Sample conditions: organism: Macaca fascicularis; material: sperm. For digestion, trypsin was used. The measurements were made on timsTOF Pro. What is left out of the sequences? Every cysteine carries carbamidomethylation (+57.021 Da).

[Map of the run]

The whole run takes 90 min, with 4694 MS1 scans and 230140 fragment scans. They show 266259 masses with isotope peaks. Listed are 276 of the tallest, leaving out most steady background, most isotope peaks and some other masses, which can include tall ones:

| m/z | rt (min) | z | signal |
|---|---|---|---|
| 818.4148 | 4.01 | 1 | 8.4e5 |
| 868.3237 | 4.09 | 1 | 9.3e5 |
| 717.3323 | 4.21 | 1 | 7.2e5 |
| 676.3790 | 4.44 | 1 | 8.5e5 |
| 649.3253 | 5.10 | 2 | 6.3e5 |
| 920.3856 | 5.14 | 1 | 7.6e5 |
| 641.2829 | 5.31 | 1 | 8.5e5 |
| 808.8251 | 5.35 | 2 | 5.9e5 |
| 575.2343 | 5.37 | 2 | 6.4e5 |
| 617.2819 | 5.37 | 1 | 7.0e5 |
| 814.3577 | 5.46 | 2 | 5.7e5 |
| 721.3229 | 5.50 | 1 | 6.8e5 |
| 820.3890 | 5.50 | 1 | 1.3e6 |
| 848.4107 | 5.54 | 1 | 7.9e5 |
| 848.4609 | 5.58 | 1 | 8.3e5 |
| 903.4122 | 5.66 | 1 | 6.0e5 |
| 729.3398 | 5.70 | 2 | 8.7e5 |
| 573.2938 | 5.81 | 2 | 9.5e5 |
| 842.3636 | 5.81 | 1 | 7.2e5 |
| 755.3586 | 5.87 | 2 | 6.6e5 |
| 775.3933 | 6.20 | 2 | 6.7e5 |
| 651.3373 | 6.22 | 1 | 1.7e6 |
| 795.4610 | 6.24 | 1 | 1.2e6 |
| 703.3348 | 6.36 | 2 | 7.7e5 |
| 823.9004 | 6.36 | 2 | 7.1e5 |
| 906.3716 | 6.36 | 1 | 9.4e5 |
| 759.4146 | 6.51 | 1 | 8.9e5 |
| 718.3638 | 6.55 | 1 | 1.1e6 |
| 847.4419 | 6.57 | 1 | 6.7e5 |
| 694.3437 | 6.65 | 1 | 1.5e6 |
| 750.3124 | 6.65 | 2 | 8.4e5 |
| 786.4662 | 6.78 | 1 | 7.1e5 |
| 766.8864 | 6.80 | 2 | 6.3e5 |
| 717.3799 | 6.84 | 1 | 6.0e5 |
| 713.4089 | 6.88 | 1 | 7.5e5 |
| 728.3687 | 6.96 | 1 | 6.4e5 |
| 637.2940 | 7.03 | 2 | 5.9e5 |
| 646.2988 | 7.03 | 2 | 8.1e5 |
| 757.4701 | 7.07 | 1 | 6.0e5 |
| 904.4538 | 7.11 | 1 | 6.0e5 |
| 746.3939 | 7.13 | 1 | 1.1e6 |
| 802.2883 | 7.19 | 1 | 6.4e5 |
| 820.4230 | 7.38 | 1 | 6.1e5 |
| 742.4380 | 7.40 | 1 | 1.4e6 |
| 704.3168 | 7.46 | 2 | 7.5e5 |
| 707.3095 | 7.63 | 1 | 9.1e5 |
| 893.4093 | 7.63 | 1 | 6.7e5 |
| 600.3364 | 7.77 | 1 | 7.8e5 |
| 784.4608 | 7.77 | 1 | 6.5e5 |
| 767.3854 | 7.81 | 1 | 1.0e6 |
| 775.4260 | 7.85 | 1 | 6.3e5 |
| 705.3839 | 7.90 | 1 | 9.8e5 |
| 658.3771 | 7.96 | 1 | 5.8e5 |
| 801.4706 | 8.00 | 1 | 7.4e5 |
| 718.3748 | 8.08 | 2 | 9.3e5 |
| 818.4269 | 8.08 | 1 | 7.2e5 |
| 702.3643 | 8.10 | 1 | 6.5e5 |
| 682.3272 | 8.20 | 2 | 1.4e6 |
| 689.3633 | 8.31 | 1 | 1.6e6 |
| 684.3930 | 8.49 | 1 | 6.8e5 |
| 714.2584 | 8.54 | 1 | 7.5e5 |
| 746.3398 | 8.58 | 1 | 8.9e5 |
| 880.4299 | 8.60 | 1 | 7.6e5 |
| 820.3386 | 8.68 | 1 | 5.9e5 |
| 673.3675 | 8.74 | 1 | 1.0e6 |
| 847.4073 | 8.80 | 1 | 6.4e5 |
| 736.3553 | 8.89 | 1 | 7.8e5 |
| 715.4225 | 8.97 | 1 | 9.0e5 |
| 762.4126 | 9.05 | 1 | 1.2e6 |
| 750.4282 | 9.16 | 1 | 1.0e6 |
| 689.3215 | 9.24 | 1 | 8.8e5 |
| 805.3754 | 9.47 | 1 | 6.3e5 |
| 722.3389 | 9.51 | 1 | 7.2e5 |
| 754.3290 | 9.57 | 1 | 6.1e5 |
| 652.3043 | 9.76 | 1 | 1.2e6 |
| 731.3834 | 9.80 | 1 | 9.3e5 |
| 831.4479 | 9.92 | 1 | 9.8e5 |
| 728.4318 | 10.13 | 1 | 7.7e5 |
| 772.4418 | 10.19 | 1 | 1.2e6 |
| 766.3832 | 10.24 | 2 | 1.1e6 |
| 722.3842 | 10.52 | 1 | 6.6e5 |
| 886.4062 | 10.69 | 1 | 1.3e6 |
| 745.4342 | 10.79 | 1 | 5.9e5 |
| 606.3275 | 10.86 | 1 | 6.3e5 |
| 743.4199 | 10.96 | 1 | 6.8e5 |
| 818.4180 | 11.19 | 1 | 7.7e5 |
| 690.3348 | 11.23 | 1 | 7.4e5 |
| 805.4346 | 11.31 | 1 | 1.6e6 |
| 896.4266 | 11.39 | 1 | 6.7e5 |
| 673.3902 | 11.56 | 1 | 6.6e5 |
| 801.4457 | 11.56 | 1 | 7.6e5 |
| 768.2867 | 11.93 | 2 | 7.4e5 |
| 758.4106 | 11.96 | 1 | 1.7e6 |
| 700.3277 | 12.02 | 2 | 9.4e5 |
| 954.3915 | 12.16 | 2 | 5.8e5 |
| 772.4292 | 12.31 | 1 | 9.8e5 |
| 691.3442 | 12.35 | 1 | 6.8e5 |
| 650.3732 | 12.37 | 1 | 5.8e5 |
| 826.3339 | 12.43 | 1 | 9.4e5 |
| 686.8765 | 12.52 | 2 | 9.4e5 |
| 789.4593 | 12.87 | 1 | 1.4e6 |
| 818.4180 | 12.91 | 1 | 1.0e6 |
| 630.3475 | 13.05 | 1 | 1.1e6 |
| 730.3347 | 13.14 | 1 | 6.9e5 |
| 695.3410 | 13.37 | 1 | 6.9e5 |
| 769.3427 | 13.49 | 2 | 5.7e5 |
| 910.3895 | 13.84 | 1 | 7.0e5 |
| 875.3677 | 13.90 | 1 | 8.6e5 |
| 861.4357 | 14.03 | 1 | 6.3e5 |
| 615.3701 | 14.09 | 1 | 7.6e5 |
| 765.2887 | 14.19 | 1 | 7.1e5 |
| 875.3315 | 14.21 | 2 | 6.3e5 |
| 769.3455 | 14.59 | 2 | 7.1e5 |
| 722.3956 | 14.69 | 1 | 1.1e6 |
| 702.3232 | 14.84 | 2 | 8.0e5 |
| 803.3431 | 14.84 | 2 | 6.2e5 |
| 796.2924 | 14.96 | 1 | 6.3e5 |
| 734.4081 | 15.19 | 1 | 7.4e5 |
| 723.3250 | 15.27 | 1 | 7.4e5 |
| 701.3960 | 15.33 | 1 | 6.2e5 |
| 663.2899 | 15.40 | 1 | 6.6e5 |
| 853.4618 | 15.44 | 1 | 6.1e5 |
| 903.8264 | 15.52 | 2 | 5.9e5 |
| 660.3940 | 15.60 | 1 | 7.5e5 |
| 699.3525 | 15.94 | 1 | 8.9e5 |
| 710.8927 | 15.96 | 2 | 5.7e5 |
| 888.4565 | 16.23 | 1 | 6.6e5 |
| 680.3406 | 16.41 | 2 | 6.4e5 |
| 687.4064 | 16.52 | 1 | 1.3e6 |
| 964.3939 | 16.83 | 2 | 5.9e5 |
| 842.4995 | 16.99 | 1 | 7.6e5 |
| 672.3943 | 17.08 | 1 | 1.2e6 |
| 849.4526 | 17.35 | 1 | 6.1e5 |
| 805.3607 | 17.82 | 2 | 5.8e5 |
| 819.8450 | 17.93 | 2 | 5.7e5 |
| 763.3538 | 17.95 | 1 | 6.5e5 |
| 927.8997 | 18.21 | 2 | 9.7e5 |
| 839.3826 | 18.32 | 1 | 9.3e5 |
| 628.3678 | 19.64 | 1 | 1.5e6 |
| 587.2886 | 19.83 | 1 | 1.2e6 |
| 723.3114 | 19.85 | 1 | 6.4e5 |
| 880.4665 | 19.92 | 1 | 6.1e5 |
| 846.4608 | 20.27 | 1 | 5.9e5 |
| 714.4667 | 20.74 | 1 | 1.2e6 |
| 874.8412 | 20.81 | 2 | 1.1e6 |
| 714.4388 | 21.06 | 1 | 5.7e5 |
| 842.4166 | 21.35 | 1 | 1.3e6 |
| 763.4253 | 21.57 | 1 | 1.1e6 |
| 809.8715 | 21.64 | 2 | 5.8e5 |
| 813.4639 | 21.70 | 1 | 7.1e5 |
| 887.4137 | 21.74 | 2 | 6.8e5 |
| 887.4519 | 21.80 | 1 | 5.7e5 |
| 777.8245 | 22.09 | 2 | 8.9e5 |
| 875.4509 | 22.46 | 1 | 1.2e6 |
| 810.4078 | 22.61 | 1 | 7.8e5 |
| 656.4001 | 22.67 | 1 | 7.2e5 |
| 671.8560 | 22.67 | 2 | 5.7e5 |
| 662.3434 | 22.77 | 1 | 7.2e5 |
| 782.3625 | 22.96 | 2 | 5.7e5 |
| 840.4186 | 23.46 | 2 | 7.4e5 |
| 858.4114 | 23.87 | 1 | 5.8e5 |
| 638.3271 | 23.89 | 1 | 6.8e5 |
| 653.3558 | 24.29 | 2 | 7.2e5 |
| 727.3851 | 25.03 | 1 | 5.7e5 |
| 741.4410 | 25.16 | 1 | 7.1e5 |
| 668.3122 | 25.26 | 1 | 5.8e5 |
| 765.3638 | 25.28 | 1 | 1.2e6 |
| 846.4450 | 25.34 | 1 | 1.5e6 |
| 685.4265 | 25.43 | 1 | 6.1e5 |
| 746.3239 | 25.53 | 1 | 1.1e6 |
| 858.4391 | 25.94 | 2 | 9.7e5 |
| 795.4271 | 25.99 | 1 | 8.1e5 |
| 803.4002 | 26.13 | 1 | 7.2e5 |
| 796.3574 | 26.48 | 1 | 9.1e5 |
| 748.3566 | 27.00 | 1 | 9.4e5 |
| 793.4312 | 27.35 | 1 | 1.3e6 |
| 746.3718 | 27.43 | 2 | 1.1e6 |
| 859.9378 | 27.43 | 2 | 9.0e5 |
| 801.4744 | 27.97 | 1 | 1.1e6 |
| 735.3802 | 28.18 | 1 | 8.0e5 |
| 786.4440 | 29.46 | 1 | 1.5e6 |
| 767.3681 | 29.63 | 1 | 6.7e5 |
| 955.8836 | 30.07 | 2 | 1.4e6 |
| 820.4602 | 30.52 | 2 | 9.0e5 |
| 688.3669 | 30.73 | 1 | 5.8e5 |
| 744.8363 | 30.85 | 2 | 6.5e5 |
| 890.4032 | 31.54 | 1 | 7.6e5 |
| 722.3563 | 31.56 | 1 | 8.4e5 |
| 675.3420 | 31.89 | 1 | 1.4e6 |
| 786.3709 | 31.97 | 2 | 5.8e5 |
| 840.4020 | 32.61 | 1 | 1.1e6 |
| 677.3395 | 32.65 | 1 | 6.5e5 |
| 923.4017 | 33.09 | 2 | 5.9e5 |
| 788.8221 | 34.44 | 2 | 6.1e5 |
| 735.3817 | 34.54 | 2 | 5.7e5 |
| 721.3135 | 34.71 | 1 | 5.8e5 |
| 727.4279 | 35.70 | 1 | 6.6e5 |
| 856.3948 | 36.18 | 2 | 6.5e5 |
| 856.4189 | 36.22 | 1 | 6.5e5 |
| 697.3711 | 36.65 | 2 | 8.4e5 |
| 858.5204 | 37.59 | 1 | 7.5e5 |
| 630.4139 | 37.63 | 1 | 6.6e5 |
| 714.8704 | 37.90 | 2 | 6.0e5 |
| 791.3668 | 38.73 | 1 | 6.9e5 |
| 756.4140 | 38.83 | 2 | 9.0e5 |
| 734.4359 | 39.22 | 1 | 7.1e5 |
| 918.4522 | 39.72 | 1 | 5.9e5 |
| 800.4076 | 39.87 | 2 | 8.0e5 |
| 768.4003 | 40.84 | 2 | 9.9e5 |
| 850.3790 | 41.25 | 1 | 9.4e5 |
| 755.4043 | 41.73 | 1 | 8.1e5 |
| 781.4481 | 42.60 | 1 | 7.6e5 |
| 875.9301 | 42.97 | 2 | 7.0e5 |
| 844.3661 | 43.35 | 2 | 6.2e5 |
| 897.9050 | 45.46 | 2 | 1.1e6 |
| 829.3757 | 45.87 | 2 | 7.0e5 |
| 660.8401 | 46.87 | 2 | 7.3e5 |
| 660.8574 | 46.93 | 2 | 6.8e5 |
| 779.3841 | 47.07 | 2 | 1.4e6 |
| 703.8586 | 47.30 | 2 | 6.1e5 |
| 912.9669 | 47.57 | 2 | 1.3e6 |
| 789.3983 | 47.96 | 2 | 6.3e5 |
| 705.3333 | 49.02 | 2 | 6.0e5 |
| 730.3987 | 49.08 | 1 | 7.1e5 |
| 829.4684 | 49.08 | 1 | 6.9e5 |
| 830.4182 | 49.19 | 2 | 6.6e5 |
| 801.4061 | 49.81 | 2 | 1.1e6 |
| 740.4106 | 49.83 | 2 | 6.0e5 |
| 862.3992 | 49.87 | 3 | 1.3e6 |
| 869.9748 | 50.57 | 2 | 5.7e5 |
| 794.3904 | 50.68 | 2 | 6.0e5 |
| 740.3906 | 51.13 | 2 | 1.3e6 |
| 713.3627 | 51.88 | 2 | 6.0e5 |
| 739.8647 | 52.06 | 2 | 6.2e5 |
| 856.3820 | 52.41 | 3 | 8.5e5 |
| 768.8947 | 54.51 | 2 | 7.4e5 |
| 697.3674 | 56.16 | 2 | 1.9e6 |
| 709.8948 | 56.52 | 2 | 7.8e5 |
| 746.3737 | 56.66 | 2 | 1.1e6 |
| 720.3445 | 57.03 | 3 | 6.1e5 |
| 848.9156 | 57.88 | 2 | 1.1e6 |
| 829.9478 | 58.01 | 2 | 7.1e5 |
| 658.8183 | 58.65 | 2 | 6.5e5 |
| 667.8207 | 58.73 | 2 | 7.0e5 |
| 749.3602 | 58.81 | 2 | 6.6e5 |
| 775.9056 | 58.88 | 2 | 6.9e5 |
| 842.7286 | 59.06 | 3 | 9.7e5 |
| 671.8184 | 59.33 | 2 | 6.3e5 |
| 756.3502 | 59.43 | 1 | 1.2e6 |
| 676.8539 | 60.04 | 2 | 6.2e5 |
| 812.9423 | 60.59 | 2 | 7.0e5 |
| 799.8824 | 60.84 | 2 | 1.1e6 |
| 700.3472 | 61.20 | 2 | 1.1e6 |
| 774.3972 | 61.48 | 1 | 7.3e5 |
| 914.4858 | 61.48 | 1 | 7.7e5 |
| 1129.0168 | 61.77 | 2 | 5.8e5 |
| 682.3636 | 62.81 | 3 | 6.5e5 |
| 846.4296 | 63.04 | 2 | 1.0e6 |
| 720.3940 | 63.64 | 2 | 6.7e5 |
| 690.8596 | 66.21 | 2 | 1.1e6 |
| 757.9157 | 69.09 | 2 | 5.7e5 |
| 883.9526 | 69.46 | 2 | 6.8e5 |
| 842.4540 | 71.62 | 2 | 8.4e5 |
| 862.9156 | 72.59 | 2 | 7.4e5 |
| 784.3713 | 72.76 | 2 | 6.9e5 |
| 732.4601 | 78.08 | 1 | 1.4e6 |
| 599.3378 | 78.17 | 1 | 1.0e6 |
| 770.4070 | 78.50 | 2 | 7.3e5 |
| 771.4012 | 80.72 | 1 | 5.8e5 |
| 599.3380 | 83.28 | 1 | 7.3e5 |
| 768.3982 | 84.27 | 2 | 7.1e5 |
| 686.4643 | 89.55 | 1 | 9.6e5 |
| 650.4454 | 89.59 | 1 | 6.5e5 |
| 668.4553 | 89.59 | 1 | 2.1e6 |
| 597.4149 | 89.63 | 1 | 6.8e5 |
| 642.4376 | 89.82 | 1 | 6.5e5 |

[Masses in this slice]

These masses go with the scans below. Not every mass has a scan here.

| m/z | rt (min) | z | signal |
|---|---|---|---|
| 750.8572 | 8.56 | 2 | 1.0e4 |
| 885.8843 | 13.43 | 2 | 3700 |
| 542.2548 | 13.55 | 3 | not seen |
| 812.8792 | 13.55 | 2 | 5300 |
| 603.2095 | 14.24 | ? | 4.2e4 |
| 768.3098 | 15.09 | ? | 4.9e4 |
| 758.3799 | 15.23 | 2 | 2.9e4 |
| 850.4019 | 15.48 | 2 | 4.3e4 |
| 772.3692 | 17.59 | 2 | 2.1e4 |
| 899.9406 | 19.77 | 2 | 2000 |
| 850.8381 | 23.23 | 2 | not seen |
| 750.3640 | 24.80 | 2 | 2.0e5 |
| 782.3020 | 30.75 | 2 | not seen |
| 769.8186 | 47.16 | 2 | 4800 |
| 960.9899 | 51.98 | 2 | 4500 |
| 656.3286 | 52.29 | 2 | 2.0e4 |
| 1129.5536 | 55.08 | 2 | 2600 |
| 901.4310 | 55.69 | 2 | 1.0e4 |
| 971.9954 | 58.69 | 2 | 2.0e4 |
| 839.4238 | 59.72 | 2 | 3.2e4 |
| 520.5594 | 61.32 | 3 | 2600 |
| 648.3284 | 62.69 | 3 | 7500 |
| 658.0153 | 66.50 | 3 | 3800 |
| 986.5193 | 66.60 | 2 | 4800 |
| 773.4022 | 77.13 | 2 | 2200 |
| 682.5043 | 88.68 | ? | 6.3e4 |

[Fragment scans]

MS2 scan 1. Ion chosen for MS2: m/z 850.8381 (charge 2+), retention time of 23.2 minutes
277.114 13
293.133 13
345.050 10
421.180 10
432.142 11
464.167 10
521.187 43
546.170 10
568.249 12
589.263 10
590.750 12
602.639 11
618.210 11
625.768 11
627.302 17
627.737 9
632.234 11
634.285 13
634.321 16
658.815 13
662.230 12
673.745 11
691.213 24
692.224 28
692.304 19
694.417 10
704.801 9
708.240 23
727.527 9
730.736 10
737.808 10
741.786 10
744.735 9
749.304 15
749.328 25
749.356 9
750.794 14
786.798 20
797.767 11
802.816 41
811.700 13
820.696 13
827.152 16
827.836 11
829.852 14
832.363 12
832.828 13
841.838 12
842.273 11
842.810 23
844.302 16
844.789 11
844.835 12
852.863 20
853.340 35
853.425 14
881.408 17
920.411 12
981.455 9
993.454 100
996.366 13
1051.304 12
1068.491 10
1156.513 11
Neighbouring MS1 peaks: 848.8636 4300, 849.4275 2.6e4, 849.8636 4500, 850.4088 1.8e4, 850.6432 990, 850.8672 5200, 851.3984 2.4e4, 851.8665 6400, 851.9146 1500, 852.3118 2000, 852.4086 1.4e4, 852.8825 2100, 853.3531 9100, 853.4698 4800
Proposed sequence: DAEDNYPFGTCQQR 75%
Labelled peaks: b6-NH3 = 691.213, y5 = 692.304, b6 = 708.240, y12-NH3^2+ = 749.304, y6 = 749.328, precursor-H2O^2+ = 841.838, y8 = 993.454, y9 = 1156.513

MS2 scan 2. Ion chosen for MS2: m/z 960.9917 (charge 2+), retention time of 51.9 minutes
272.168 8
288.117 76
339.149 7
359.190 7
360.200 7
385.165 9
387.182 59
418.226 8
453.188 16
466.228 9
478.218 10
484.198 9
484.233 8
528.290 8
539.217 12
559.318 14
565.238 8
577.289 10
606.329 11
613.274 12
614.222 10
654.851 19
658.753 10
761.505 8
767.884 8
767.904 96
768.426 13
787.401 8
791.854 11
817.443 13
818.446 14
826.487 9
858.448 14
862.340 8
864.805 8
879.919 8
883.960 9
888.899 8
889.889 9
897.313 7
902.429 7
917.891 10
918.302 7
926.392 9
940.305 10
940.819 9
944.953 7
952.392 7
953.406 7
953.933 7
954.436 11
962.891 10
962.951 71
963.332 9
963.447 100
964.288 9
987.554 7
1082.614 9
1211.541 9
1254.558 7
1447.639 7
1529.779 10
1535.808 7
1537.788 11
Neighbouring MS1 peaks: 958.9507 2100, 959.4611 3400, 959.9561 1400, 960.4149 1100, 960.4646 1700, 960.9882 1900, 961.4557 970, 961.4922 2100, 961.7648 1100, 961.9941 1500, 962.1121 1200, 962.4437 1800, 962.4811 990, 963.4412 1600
Proposed sequence: SAEVPEPEPLELAVQNAK 85%
Labelled peaks: b3 = 288.117, a4 = 359.190, b4 = 387.182, b5-H2O = 466.228, b5 = 484.233, y5 = 559.318, y11^2+ = 606.329, b6 = 613.274, y12^2+ = 654.851, y14^2+ = 767.904, y15^2+ = 817.443, y10 = 1082.614

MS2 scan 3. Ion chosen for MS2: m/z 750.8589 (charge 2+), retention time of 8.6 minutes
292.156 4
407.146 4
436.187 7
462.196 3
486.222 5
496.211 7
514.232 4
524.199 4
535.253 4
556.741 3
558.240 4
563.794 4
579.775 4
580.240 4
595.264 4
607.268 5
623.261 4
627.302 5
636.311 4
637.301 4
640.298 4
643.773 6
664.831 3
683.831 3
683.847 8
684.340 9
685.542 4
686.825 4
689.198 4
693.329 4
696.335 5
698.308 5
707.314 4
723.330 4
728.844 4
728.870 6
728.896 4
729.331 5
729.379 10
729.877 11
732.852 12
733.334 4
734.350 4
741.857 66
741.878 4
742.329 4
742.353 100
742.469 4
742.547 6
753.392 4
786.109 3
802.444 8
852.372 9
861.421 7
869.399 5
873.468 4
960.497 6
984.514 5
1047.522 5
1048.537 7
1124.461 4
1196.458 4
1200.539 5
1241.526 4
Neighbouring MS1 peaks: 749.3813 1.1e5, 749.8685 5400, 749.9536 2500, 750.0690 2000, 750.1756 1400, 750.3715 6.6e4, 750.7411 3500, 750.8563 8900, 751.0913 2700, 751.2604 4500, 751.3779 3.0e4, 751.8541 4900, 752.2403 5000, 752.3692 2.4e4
Proposed sequence: QTSHSVTQNEELK 99%
Labelled peaks: b4-H2O = 436.187, b5-NH3 = 524.199, b10^2+ = 556.741, y11-H2O^2+ = 627.302, y11^2+ = 636.311, b6 = 640.298, y12^2+ = 686.825, b7-H2O = 723.330, precursor-H2O^2+ = 741.857, precursor-NH3^2+ = 742.353, b8-NH3 = 852.372, y7 = 861.421, b8 = 869.399, y8 = 960.497, y9 = 1047.522, b11 = 1241.526

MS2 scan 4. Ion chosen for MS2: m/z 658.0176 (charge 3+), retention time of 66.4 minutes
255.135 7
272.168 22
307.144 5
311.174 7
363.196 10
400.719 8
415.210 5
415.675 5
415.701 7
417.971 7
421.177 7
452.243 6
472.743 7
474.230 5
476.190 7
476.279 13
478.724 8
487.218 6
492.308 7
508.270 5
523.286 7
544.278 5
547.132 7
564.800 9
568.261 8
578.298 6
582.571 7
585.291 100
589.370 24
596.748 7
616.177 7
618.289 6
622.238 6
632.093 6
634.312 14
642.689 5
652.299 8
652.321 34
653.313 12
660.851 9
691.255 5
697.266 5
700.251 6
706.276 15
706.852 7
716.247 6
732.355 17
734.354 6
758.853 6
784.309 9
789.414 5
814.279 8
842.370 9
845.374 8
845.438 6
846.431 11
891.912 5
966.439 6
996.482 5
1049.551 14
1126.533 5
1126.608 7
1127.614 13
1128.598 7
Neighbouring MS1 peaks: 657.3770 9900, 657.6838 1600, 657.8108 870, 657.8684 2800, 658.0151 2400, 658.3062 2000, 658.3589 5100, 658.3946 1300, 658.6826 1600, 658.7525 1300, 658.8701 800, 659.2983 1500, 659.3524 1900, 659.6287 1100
Proposed sequence: EPPSLQPPPALLFPTDPR 90%
Labelled peaks: y2 = 272.168, int. PPPA = 363.196, int. PPPAL = 476.279, int. PPALL = 492.308, y5-NH3 = 568.261, y5 = 585.291, b6-H2O = 634.312, b6 = 652.321, y6 = 732.355, y7 = 845.438, b8 = 846.431, y10 = 1126.608

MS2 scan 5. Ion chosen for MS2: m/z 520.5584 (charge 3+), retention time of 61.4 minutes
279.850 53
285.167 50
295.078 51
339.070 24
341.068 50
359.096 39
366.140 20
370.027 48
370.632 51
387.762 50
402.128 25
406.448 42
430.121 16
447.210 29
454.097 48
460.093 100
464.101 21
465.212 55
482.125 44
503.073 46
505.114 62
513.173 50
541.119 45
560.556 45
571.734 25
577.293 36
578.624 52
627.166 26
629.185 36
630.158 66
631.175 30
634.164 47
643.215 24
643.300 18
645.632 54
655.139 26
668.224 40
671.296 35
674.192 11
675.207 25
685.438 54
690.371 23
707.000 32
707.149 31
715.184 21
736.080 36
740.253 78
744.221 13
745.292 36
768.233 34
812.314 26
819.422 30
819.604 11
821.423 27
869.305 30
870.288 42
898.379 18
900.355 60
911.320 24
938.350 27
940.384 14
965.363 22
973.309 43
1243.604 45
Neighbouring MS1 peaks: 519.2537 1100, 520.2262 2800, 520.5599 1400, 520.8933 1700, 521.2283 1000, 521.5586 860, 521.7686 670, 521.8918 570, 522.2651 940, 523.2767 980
Proposed sequence: unknown

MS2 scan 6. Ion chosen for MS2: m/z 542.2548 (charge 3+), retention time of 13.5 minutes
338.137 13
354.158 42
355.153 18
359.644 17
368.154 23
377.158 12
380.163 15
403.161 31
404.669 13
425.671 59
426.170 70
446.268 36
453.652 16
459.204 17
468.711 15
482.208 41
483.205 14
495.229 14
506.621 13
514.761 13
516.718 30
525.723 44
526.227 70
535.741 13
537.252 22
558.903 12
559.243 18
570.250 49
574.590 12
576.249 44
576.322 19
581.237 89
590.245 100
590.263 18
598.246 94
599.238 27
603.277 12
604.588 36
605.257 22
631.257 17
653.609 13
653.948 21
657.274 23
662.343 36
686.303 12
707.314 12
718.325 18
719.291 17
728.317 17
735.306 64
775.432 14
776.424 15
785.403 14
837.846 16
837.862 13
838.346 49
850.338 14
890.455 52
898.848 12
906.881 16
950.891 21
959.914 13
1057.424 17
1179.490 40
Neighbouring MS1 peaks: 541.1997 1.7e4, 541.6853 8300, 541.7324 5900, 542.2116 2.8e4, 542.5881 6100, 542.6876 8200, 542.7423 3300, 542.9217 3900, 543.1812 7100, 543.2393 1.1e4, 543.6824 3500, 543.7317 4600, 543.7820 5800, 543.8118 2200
Proposed sequence: RHCSGHDLSEWLK 99%
Labelled peaks: b6-NH3^2+ = 359.644, b6^2+ = 368.154, int. SEW = 403.161, b7^2+ = 425.671, y3 = 446.268, b8^2+ = 482.208, b9-H2O^2+ = 516.718, b9^2+ = 525.723, a5 = 570.250, b10-H2O^2+ = 581.237, b10^2+ = 590.245, b5 = 598.246, y5 = 662.343, a6 = 707.314, b6 = 735.306, y6 = 775.432, b7 = 850.338, y7 = 890.455, b10 = 1179.490

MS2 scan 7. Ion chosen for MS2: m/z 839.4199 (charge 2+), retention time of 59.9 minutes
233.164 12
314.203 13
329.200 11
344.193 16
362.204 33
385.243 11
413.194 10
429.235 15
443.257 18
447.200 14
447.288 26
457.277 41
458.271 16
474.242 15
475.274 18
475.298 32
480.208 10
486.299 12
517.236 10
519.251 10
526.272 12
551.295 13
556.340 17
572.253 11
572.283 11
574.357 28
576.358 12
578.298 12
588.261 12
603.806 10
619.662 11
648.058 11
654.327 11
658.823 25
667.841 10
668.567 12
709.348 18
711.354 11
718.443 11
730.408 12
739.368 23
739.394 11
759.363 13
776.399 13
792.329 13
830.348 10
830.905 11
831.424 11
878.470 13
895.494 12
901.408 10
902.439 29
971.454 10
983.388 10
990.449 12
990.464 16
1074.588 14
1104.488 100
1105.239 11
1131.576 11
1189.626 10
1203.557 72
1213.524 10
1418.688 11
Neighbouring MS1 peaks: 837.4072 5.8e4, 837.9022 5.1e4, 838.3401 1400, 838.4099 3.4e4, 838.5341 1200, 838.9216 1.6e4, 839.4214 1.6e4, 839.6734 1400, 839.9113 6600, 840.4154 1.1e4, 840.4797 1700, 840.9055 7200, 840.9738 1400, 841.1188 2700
Proposed sequence: FLTLVDSYSTFTQR 99%
Labelled peaks: a2 = 233.164, int. TLV = 314.203, b3-H2O = 344.193, b3 = 362.204, int. TLVD = 429.235, b4-H2O = 457.277, y4 = 551.295, b5-H2O = 556.340, b5 = 574.357, y11^2+ = 658.823, y12^2+ = 709.348, y6 = 739.368, precursor-NH3^2+ = 830.905, y7 = 902.439, y8-H2O = 971.454, y9 = 1104.488, y10 = 1203.557

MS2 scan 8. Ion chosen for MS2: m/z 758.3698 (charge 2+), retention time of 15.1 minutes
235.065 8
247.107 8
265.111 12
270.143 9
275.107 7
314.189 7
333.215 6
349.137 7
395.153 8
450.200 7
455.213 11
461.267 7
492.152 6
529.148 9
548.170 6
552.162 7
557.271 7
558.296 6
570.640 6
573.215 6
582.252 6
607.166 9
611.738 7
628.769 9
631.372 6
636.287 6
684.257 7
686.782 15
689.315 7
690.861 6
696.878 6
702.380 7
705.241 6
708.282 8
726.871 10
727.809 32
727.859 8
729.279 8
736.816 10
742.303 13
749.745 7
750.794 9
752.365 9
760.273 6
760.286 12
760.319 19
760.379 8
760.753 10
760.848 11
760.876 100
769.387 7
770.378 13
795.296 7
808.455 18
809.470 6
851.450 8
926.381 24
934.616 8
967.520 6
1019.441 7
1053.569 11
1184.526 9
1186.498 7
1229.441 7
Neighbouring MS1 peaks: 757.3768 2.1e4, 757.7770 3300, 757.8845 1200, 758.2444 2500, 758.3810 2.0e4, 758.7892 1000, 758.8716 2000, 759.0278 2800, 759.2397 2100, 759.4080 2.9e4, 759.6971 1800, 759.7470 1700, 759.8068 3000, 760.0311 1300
Proposed sequence: SM[+15.9949]DLSSAPHLQSVK 90%
Labelled peaks: y3 = 333.215, y4 = 461.267, b7 = 708.282, y7 = 808.455, y10 = 1053.569

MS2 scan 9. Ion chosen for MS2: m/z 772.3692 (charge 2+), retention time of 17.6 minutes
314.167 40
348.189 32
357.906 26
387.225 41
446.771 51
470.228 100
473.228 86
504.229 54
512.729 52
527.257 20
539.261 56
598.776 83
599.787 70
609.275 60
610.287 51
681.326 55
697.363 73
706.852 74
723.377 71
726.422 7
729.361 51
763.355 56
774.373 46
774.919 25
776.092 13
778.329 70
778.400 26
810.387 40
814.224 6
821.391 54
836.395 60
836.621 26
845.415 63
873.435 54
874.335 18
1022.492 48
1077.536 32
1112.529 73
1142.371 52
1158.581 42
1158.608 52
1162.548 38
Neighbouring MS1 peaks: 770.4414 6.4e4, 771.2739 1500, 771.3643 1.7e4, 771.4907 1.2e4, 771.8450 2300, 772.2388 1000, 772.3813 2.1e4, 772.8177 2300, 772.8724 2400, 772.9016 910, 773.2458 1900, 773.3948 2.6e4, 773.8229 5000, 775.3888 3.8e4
Proposed sequence: SFISSSVHQTSLHN 50%
Labelled peaks: b3 = 348.189, y4 = 470.228, y11^2+ = 598.776, b6 = 609.275, y6-H2O = 681.326, precursor-H2O^2+ = 763.355, y7 = 836.395, b8 = 845.415, y9 = 1022.492

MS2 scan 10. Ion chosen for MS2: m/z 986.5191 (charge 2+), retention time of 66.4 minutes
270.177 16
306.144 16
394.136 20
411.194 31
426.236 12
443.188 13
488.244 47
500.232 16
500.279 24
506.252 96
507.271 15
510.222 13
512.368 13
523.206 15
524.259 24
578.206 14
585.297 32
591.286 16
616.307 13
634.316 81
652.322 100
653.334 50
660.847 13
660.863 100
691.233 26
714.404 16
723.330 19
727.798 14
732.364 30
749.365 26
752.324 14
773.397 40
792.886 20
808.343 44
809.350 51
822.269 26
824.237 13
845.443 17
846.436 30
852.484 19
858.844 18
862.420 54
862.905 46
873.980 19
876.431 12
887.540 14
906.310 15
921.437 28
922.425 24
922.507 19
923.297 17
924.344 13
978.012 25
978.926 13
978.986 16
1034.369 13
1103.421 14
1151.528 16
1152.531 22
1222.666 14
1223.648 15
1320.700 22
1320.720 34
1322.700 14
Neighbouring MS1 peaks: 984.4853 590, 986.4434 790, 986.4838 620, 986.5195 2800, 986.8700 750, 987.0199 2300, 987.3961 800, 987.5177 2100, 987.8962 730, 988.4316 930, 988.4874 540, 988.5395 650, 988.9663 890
The same neutral mass as scan 4, at another charge and at about the same time. Recurring here: that scan's b6, b8, y5, y6 and y7.
Proposed sequence: EPPSLQPPPALLFPTDPR 90%
Labelled peaks: b3-H2O = 306.144, b4 = 411.194, y4 = 488.244, b5-H2O = 506.252, b5 = 524.259, y5 = 585.297, b6-H2O = 634.316, b6 = 652.322, y12^2+ = 660.863, y6 = 732.364, b7 = 749.365, y7 = 845.443, b8 = 846.436, precursor-NH3^2+ = 978.012, b12-H2O = 1222.666, b12-NH3 = 1223.648, y12 = 1320.720

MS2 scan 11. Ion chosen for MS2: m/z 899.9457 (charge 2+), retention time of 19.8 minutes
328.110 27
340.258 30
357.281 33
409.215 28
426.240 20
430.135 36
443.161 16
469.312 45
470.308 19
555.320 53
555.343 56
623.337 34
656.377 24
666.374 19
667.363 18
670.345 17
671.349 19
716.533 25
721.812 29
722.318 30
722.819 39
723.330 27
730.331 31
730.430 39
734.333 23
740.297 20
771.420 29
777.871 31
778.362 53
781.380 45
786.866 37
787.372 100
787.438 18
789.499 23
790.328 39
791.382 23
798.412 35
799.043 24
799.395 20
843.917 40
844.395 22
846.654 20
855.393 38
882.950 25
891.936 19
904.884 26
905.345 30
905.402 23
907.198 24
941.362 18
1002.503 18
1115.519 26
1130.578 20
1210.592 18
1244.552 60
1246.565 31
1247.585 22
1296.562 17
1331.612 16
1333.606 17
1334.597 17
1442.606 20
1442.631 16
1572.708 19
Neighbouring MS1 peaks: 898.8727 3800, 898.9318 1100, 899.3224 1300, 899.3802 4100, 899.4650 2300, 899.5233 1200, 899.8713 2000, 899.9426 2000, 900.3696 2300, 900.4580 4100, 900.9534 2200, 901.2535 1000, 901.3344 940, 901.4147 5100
Proposed sequence: LLLQSEDTTQDSLHAK 90%
Labelled peaks: b3 = 340.258, int. SLHA = 409.215, y5 = 555.320, b5 = 555.343, b6-H2O = 666.374, b6-NH3 = 667.363, y6 = 670.345, y13-NH3^2+ = 721.812, y13-NH3^2+ M+1 = 722.318, y13-NH3^2+ M+2 = 722.819, y13^2+ = 730.331, a7 = 771.420, y14-H2O^2+ = 777.871, y14-NH3^2+ = 778.362, y7-NH3 = 781.380, y14^2+ = 786.866, b14^2+ = 791.382, y7 = 798.412, b7 = 799.395, y10 = 1115.519, y11 = 1244.552, b12 = 1331.612, y13-NH3 = 1442.631, y14 = 1572.708

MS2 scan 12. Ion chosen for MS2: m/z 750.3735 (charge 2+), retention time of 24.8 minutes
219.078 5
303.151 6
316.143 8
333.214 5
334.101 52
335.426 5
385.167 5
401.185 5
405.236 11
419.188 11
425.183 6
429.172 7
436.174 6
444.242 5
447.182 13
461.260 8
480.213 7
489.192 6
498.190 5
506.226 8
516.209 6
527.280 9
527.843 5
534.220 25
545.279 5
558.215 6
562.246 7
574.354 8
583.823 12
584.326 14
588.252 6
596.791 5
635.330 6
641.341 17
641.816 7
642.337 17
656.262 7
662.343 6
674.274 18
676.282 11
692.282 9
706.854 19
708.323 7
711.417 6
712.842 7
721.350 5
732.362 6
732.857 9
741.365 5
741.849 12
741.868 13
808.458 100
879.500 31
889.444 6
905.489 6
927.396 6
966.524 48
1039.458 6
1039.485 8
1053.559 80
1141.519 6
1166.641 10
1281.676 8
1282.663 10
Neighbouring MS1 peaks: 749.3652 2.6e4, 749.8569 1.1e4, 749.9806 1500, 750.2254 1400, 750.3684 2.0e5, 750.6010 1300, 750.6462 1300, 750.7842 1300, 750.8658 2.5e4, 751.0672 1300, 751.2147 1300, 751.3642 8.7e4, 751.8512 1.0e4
Relative to scan 8, the neutral mass is about 15.99 Da lighter. The peaks in common include scan 8's y3, y4, y7 and y10. Shifted by that mass: that scan's b7 to 692.282.
Proposed sequence: SMDLSSAPHLQSVK 99%
Labelled peaks: b2 = 219.078, y3 = 333.214, b3 = 334.101, b4-H2O = 429.172, y4-NH3 = 444.242, b4 = 447.182, y4 = 461.260, a5 = 506.226, b5-H2O = 516.209, y10^2+ = 527.280, b5 = 534.220, y5 = 574.354, y11^2+ = 583.823, y11^2+ M+1 = 584.326, y12^2+ = 641.341, b7-H2O = 674.274, b7 = 692.282, y13^2+ = 706.854, y6 = 711.417, precursor-H2O^2+ = 741.365, precursor-NH3^2+ = 741.868, y7 = 808.458, y8 = 879.500, y9 = 966.524, b10 = 1039.485, y10 = 1053.559, y11 = 1166.641, y12 = 1281.676

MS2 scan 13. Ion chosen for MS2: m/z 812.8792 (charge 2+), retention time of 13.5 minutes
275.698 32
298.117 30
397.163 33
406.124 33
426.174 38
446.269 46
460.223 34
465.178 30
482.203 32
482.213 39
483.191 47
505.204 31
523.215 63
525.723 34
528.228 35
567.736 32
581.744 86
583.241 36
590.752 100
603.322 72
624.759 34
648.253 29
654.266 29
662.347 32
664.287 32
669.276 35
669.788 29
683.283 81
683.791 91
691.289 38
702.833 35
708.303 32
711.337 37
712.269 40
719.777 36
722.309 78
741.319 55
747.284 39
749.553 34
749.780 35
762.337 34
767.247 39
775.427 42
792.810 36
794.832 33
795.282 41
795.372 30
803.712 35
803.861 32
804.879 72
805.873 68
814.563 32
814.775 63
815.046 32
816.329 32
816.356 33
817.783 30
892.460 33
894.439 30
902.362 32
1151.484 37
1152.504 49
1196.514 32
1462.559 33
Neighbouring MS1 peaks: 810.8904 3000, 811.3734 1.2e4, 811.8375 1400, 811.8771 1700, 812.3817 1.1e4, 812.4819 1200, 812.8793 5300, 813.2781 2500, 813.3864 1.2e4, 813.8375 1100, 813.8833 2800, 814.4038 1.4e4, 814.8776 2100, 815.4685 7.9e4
The same neutral mass as scan 6, at another charge and at about the same time. Shared peaks include scan 6's b8^2+, b9^2+, y3, y5 and y6.
Proposed sequence: RHCSGHDLSEWLK 90%
Labelled peaks: y3 = 446.269, b8^2+ = 482.213, b4-H2O = 523.215, b9^2+ = 525.723, b10-NH3^2+ = 581.744, y5 = 662.347, b11^2+ = 683.283, y6 = 775.427, precursor-H2O^2+ = 803.861

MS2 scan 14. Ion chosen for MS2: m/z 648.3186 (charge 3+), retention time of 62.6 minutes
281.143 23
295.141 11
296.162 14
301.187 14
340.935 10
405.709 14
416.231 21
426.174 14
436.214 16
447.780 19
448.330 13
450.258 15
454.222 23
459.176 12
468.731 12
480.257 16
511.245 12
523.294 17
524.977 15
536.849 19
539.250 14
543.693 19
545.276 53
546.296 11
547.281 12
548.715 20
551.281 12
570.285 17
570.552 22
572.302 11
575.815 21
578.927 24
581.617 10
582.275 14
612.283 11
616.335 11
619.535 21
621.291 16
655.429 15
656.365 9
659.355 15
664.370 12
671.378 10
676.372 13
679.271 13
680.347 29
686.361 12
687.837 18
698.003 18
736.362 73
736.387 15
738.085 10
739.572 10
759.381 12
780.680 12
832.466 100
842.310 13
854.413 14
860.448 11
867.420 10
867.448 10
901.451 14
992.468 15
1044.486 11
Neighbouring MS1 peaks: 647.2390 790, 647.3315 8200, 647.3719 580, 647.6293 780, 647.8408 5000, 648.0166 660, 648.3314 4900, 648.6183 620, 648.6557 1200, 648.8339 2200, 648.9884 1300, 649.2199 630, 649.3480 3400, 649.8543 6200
Proposed sequence: SSPSLPPTSPCPALAFWK 90%
Labelled peaks: int. PCPA = 426.174, b5-H2O = 454.222, y3 = 480.257, y9^2+ = 545.276, b6-H2O = 551.281, y5 = 664.370, int. PALAFW = 686.361, y12^2+ = 687.837, y13^2+ = 736.362, y7 = 832.466, b9 = 854.413

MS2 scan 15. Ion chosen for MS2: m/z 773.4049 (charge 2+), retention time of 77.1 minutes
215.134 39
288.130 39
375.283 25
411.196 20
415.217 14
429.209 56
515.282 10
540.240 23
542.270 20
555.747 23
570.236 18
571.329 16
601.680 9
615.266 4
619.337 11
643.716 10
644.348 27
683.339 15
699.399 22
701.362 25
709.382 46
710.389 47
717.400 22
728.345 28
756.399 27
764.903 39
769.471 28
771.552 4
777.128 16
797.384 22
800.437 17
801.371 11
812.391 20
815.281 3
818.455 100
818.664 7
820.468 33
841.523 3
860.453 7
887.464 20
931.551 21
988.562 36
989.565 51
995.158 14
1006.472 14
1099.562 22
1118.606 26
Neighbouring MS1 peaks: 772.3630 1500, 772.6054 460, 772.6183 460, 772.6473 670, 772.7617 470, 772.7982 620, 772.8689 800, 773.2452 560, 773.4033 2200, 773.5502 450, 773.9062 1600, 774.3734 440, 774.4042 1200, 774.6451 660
Proposed sequence: ELWEGLTVDDIKK 90%
Labelled peaks: a2 = 215.134, b3-H2O = 411.196, b3 = 429.209, b4-H2O = 540.240, b5 = 615.266, y6-H2O = 699.399, y6 = 717.400, b6 = 728.345, precursor-NH3^2+ = 764.903, y7-H2O = 800.437, y7 = 818.455, y8 = 931.551, y9 = 988.562

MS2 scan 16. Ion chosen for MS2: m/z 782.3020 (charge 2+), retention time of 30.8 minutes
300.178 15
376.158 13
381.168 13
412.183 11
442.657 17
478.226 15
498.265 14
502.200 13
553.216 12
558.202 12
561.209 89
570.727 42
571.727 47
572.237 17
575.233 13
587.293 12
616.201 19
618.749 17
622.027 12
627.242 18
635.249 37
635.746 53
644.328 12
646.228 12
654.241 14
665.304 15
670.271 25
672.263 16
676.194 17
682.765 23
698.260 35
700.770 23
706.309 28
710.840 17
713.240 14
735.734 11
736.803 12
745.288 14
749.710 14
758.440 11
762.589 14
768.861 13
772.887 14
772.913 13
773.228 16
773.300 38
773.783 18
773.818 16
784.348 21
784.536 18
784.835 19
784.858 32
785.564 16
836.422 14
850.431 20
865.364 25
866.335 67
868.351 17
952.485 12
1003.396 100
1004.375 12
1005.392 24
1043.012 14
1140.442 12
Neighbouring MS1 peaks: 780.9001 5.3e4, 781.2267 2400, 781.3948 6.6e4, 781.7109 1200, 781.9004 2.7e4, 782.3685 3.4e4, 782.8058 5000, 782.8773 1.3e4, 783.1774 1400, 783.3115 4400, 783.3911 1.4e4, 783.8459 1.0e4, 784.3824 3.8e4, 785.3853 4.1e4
Proposed sequence: YMEHHCNNSTDR 99%
Labelled peaks: y4 = 478.226, y8^2+ = 502.200, b4 = 561.209, y9^2+ = 570.727, y5-NH3 = 575.233, y10^2+ = 635.249, y10^2+ M+1 = 635.746, a5 = 670.271, b5 = 698.260, y11^2+ = 700.770, y6 = 706.309, precursor-H2O^2+ = 773.300, precursor-NH3^2+ = 773.783, y7 = 866.335, y8 = 1003.396, y9 = 1140.442

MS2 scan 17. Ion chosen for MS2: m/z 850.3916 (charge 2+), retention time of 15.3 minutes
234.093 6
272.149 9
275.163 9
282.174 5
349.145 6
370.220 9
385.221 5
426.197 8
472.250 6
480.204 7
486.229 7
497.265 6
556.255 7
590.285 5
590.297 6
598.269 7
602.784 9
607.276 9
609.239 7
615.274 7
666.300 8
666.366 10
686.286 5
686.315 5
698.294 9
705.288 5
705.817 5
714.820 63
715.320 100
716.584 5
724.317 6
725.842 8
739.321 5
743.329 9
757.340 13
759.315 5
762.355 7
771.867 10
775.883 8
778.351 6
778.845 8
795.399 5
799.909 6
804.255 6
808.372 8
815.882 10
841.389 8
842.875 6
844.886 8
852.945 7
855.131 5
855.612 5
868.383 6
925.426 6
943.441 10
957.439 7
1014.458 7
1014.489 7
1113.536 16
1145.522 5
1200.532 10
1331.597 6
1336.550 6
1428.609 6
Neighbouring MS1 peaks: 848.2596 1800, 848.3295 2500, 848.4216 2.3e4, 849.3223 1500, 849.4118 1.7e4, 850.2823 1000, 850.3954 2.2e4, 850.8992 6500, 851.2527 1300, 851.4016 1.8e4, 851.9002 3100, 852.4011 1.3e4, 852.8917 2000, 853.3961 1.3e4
Proposed sequence: ASLPMGEGSISHEEQK 90%
Labelled peaks: y12^2+ = 666.300, b7 = 686.315, y13-H2O^2+ = 705.817, y13^2+ = 714.820, y13^2+ M+1 = 715.320, y6-H2O = 739.321, b8 = 743.329, y6 = 757.340, y14-H2O^2+ = 762.355, precursor-H2O^2+ = 841.389, b10-H2O = 925.426, b10 = 943.441, y8 = 957.439, y9 = 1014.489, y11 = 1200.532, y12 = 1331.597, y13 = 1428.609

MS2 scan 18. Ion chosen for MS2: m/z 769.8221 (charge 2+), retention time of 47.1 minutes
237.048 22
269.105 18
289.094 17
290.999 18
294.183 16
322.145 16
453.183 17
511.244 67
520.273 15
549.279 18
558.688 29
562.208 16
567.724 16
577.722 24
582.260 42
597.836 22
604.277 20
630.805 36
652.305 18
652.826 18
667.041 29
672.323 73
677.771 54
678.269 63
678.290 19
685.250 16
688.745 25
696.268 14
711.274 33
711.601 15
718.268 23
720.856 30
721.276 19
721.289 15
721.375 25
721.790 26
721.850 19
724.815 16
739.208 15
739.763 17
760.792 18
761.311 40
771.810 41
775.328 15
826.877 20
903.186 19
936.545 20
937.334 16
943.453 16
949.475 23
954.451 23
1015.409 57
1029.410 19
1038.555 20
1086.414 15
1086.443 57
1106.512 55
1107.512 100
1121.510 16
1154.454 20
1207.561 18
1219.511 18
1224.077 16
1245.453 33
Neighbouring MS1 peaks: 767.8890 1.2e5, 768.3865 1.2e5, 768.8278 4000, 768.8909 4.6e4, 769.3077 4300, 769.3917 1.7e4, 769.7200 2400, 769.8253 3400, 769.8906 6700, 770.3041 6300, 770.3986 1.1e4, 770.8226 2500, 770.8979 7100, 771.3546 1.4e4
Proposed sequence: PSHMACCLCQFK 90%
Labelled peaks: y2 = 294.183, b3 = 322.145, b4 = 453.183, int. CLCQ = 562.208, y4 = 582.260, y10^2+ = 677.771, y10^2+ M+1 = 678.269, y11^2+ = 721.289, y11^2+ M+1 = 721.790, precursor-NH3^2+ = 761.311, y7 = 1015.409, y8 = 1086.443, b10 = 1245.453

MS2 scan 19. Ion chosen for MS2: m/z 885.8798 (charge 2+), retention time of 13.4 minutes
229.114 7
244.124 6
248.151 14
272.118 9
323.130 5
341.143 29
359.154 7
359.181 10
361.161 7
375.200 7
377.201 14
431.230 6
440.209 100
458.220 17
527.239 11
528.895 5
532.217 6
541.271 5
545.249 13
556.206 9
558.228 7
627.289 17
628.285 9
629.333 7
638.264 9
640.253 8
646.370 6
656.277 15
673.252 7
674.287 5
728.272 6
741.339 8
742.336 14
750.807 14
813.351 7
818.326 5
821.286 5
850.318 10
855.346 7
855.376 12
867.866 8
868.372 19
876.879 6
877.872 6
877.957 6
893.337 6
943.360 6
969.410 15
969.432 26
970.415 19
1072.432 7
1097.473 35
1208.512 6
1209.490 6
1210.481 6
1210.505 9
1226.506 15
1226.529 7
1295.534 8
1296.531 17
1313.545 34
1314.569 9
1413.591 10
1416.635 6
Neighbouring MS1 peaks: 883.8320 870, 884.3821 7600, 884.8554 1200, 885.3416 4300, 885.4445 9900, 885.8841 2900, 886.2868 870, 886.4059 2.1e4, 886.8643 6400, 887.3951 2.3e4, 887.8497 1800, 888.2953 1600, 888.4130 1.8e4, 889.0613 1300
Proposed sequence: [+42.0106]-SAASVSEQNNNSYETK 99%
Labelled peaks: a3 = 244.124, b3 = 272.118, b4-H2O = 341.143, b4 = 359.154, y3 = 377.201, b5-H2O = 440.209, b5 = 458.220, b6-H2O = 527.239, b6 = 545.249, y5 = 627.289, b7-H2O = 656.277, b7 = 674.287, y6 = 741.339, y7 = 855.376, precursor-H2O^2+ = 876.879, y8 = 969.432, y9 = 1097.473, y10-H2O = 1208.512, y10-NH3 = 1209.490, y10 = 1226.529, y11-H2O = 1295.534, y11-NH3 = 1296.531, y11 = 1313.545

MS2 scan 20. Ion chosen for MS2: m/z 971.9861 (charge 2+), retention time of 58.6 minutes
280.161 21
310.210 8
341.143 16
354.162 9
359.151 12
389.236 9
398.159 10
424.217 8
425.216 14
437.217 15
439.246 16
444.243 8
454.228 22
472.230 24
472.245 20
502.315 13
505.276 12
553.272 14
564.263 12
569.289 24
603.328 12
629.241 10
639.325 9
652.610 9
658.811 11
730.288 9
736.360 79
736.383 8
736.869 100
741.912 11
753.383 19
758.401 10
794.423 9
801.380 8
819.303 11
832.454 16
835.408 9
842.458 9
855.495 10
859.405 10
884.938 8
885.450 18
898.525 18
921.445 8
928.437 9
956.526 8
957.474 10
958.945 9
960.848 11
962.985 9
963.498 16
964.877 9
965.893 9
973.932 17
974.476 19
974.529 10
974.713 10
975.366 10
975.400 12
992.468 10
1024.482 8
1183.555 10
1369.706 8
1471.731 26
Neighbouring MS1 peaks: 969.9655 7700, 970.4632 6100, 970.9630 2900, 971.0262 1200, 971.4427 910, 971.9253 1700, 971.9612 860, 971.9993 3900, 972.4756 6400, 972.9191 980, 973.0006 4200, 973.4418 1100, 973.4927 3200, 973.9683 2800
Proposed sequence: SSPSLPPTSPCPALAFWK 60%
Labelled peaks: b4-H2O = 341.143, b4 = 359.151, a5 = 444.243, b5-H2O = 454.228, b5 = 472.245, b6 = 569.289, y11^2+ = 639.325, y13^2+ = 736.383, precursor-H2O^2+ = 962.985, y13 = 1471.731

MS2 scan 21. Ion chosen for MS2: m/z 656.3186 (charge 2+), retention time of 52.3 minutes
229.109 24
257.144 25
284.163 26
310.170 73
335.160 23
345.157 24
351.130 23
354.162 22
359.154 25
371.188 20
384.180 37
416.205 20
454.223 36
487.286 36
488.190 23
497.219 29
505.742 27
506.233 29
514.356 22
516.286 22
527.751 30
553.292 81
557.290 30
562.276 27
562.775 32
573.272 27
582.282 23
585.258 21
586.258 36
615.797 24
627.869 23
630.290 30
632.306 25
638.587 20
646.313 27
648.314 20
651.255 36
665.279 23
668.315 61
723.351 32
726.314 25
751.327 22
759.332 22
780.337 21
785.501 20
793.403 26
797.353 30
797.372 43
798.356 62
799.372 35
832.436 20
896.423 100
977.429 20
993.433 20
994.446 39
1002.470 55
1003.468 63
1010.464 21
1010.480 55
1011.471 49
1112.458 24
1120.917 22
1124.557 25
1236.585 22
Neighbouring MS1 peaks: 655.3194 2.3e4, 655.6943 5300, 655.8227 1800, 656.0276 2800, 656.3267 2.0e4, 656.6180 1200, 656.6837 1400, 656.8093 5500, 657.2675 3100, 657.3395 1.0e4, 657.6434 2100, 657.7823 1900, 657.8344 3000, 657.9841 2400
Proposed sequence: STLNVEDKDYK 99%
Labelled peaks: b3-H2O = 284.163, y2 = 310.170, int. DKD = 359.154, b4 = 416.205, int. EDKD = 488.190, y8-NH3^2+ = 497.219, y8^2+ = 505.742, y4 = 553.292, y9^2+ = 562.276, y9^2+ M+1 = 562.775, y5 = 668.315, b7 = 759.332, y6-NH3 = 780.337, y6 = 797.372, y7 = 896.423, y8-NH3 = 993.433, b9 = 1002.470, b9 M+1 = 1003.468, y8 = 1010.480

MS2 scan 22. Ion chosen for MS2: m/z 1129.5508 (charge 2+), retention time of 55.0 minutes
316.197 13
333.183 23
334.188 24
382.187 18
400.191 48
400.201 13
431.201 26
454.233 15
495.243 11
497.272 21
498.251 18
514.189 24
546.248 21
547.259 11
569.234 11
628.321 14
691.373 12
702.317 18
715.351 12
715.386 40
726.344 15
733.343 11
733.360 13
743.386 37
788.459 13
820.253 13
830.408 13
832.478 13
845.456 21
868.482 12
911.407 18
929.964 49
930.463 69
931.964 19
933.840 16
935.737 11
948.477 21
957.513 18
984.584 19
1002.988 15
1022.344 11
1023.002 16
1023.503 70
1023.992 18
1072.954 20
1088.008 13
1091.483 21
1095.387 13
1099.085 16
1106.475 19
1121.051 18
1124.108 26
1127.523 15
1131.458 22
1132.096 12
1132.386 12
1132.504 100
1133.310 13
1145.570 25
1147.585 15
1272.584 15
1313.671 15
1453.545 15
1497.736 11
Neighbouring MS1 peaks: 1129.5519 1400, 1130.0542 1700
Proposed sequence: NVWPFVSDPAPTASSQAAVSAR 90%
Labelled peaks: y3 = 333.183, b3-H2O = 382.187, b3 = 400.201, int. PFVSD = 546.248, a6 = 715.386, b6-NH3 = 726.344, b6 = 743.386, b7 = 830.408, y19^2+ = 929.964, y10-NH3 = 930.463, y20^2+ = 1023.002, precursor-NH3^2+ = 1121.051, y12 = 1145.570, y14 = 1313.671, y16-H2O = 1497.736

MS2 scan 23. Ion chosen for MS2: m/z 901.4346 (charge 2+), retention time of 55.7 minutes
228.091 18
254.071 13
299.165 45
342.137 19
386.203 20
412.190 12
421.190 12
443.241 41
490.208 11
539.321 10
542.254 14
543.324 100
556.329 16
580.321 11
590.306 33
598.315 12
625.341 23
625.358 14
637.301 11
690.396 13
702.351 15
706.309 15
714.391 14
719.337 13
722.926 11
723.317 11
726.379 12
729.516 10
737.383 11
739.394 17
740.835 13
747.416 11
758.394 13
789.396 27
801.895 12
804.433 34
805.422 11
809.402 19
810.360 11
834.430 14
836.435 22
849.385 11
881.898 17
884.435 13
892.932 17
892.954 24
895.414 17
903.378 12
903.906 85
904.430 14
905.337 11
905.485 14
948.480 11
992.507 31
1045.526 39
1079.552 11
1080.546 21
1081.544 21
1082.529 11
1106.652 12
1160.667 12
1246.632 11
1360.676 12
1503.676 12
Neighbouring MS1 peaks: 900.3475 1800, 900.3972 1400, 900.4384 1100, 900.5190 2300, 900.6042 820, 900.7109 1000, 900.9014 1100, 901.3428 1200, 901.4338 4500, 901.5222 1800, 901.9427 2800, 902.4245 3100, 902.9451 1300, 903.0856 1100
Proposed sequence: NAISSSYSSTGGFPWLK 99%
Labelled peaks: b4 = 386.203, b6-H2O = 542.254, y4 = 543.324, y5 = 690.396, b7-NH3 = 706.309, b7 = 723.317, y6 = 747.416, y7 = 804.433, b8 = 810.360, precursor-NH3^2+ = 892.932, y8 = 905.485, y9 = 992.507, y10 = 1079.552
Probable co-eluting peptide: LSELLSNPNMLSNELK (2+), giving b5 = 556.329, y7 = 834.430, y8 = 948.480, y9 = 1045.526

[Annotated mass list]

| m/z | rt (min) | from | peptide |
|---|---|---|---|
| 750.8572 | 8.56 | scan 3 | QTSHSVTQNEELK |
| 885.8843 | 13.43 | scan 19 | [+42.0106]-SAASVSEQNNNSYETK |
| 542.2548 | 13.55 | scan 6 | RHCSGHDLSEWLK |
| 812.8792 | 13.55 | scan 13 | RHCSGHDLSEWLK |
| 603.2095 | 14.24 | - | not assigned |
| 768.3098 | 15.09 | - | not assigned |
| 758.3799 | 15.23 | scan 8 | SM[+15.9949]DLSSAPHLQSVK |
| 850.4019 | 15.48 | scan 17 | ASLPMGEGSISHEEQK |
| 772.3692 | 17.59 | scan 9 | SFISSSVHQTSLHN (uncertain) |
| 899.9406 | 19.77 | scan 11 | LLLQSEDTTQDSLHAK |
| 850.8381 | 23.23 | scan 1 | DAEDNYPFGTCQQR (uncertain) |
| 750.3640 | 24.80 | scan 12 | SMDLSSAPHLQSVK |
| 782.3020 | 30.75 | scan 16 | YMEHHCNNSTDR |
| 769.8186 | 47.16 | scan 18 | PSHMACCLCQFK |
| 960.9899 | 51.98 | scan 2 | SAEVPEPEPLELAVQNAK |
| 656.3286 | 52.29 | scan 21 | STLNVEDKDYK |
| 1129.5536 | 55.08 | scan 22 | NVWPFVSDPAPTASSQAAVSAR |
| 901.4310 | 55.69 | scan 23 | NAISSSYSSTGGFPWLK |
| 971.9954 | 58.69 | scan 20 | SSPSLPPTSPCPALAFWK (uncertain) |
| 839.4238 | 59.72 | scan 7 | FLTLVDSYSTFTQR |
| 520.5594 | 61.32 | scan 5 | not assigned |
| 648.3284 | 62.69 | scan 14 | SSPSLPPTSPCPALAFWK |
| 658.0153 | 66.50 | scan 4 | EPPSLQPPPALLFPTDPR |
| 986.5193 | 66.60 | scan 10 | EPPSLQPPPALLFPTDPR |
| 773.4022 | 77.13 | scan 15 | ELWEGLTVDDIKK |
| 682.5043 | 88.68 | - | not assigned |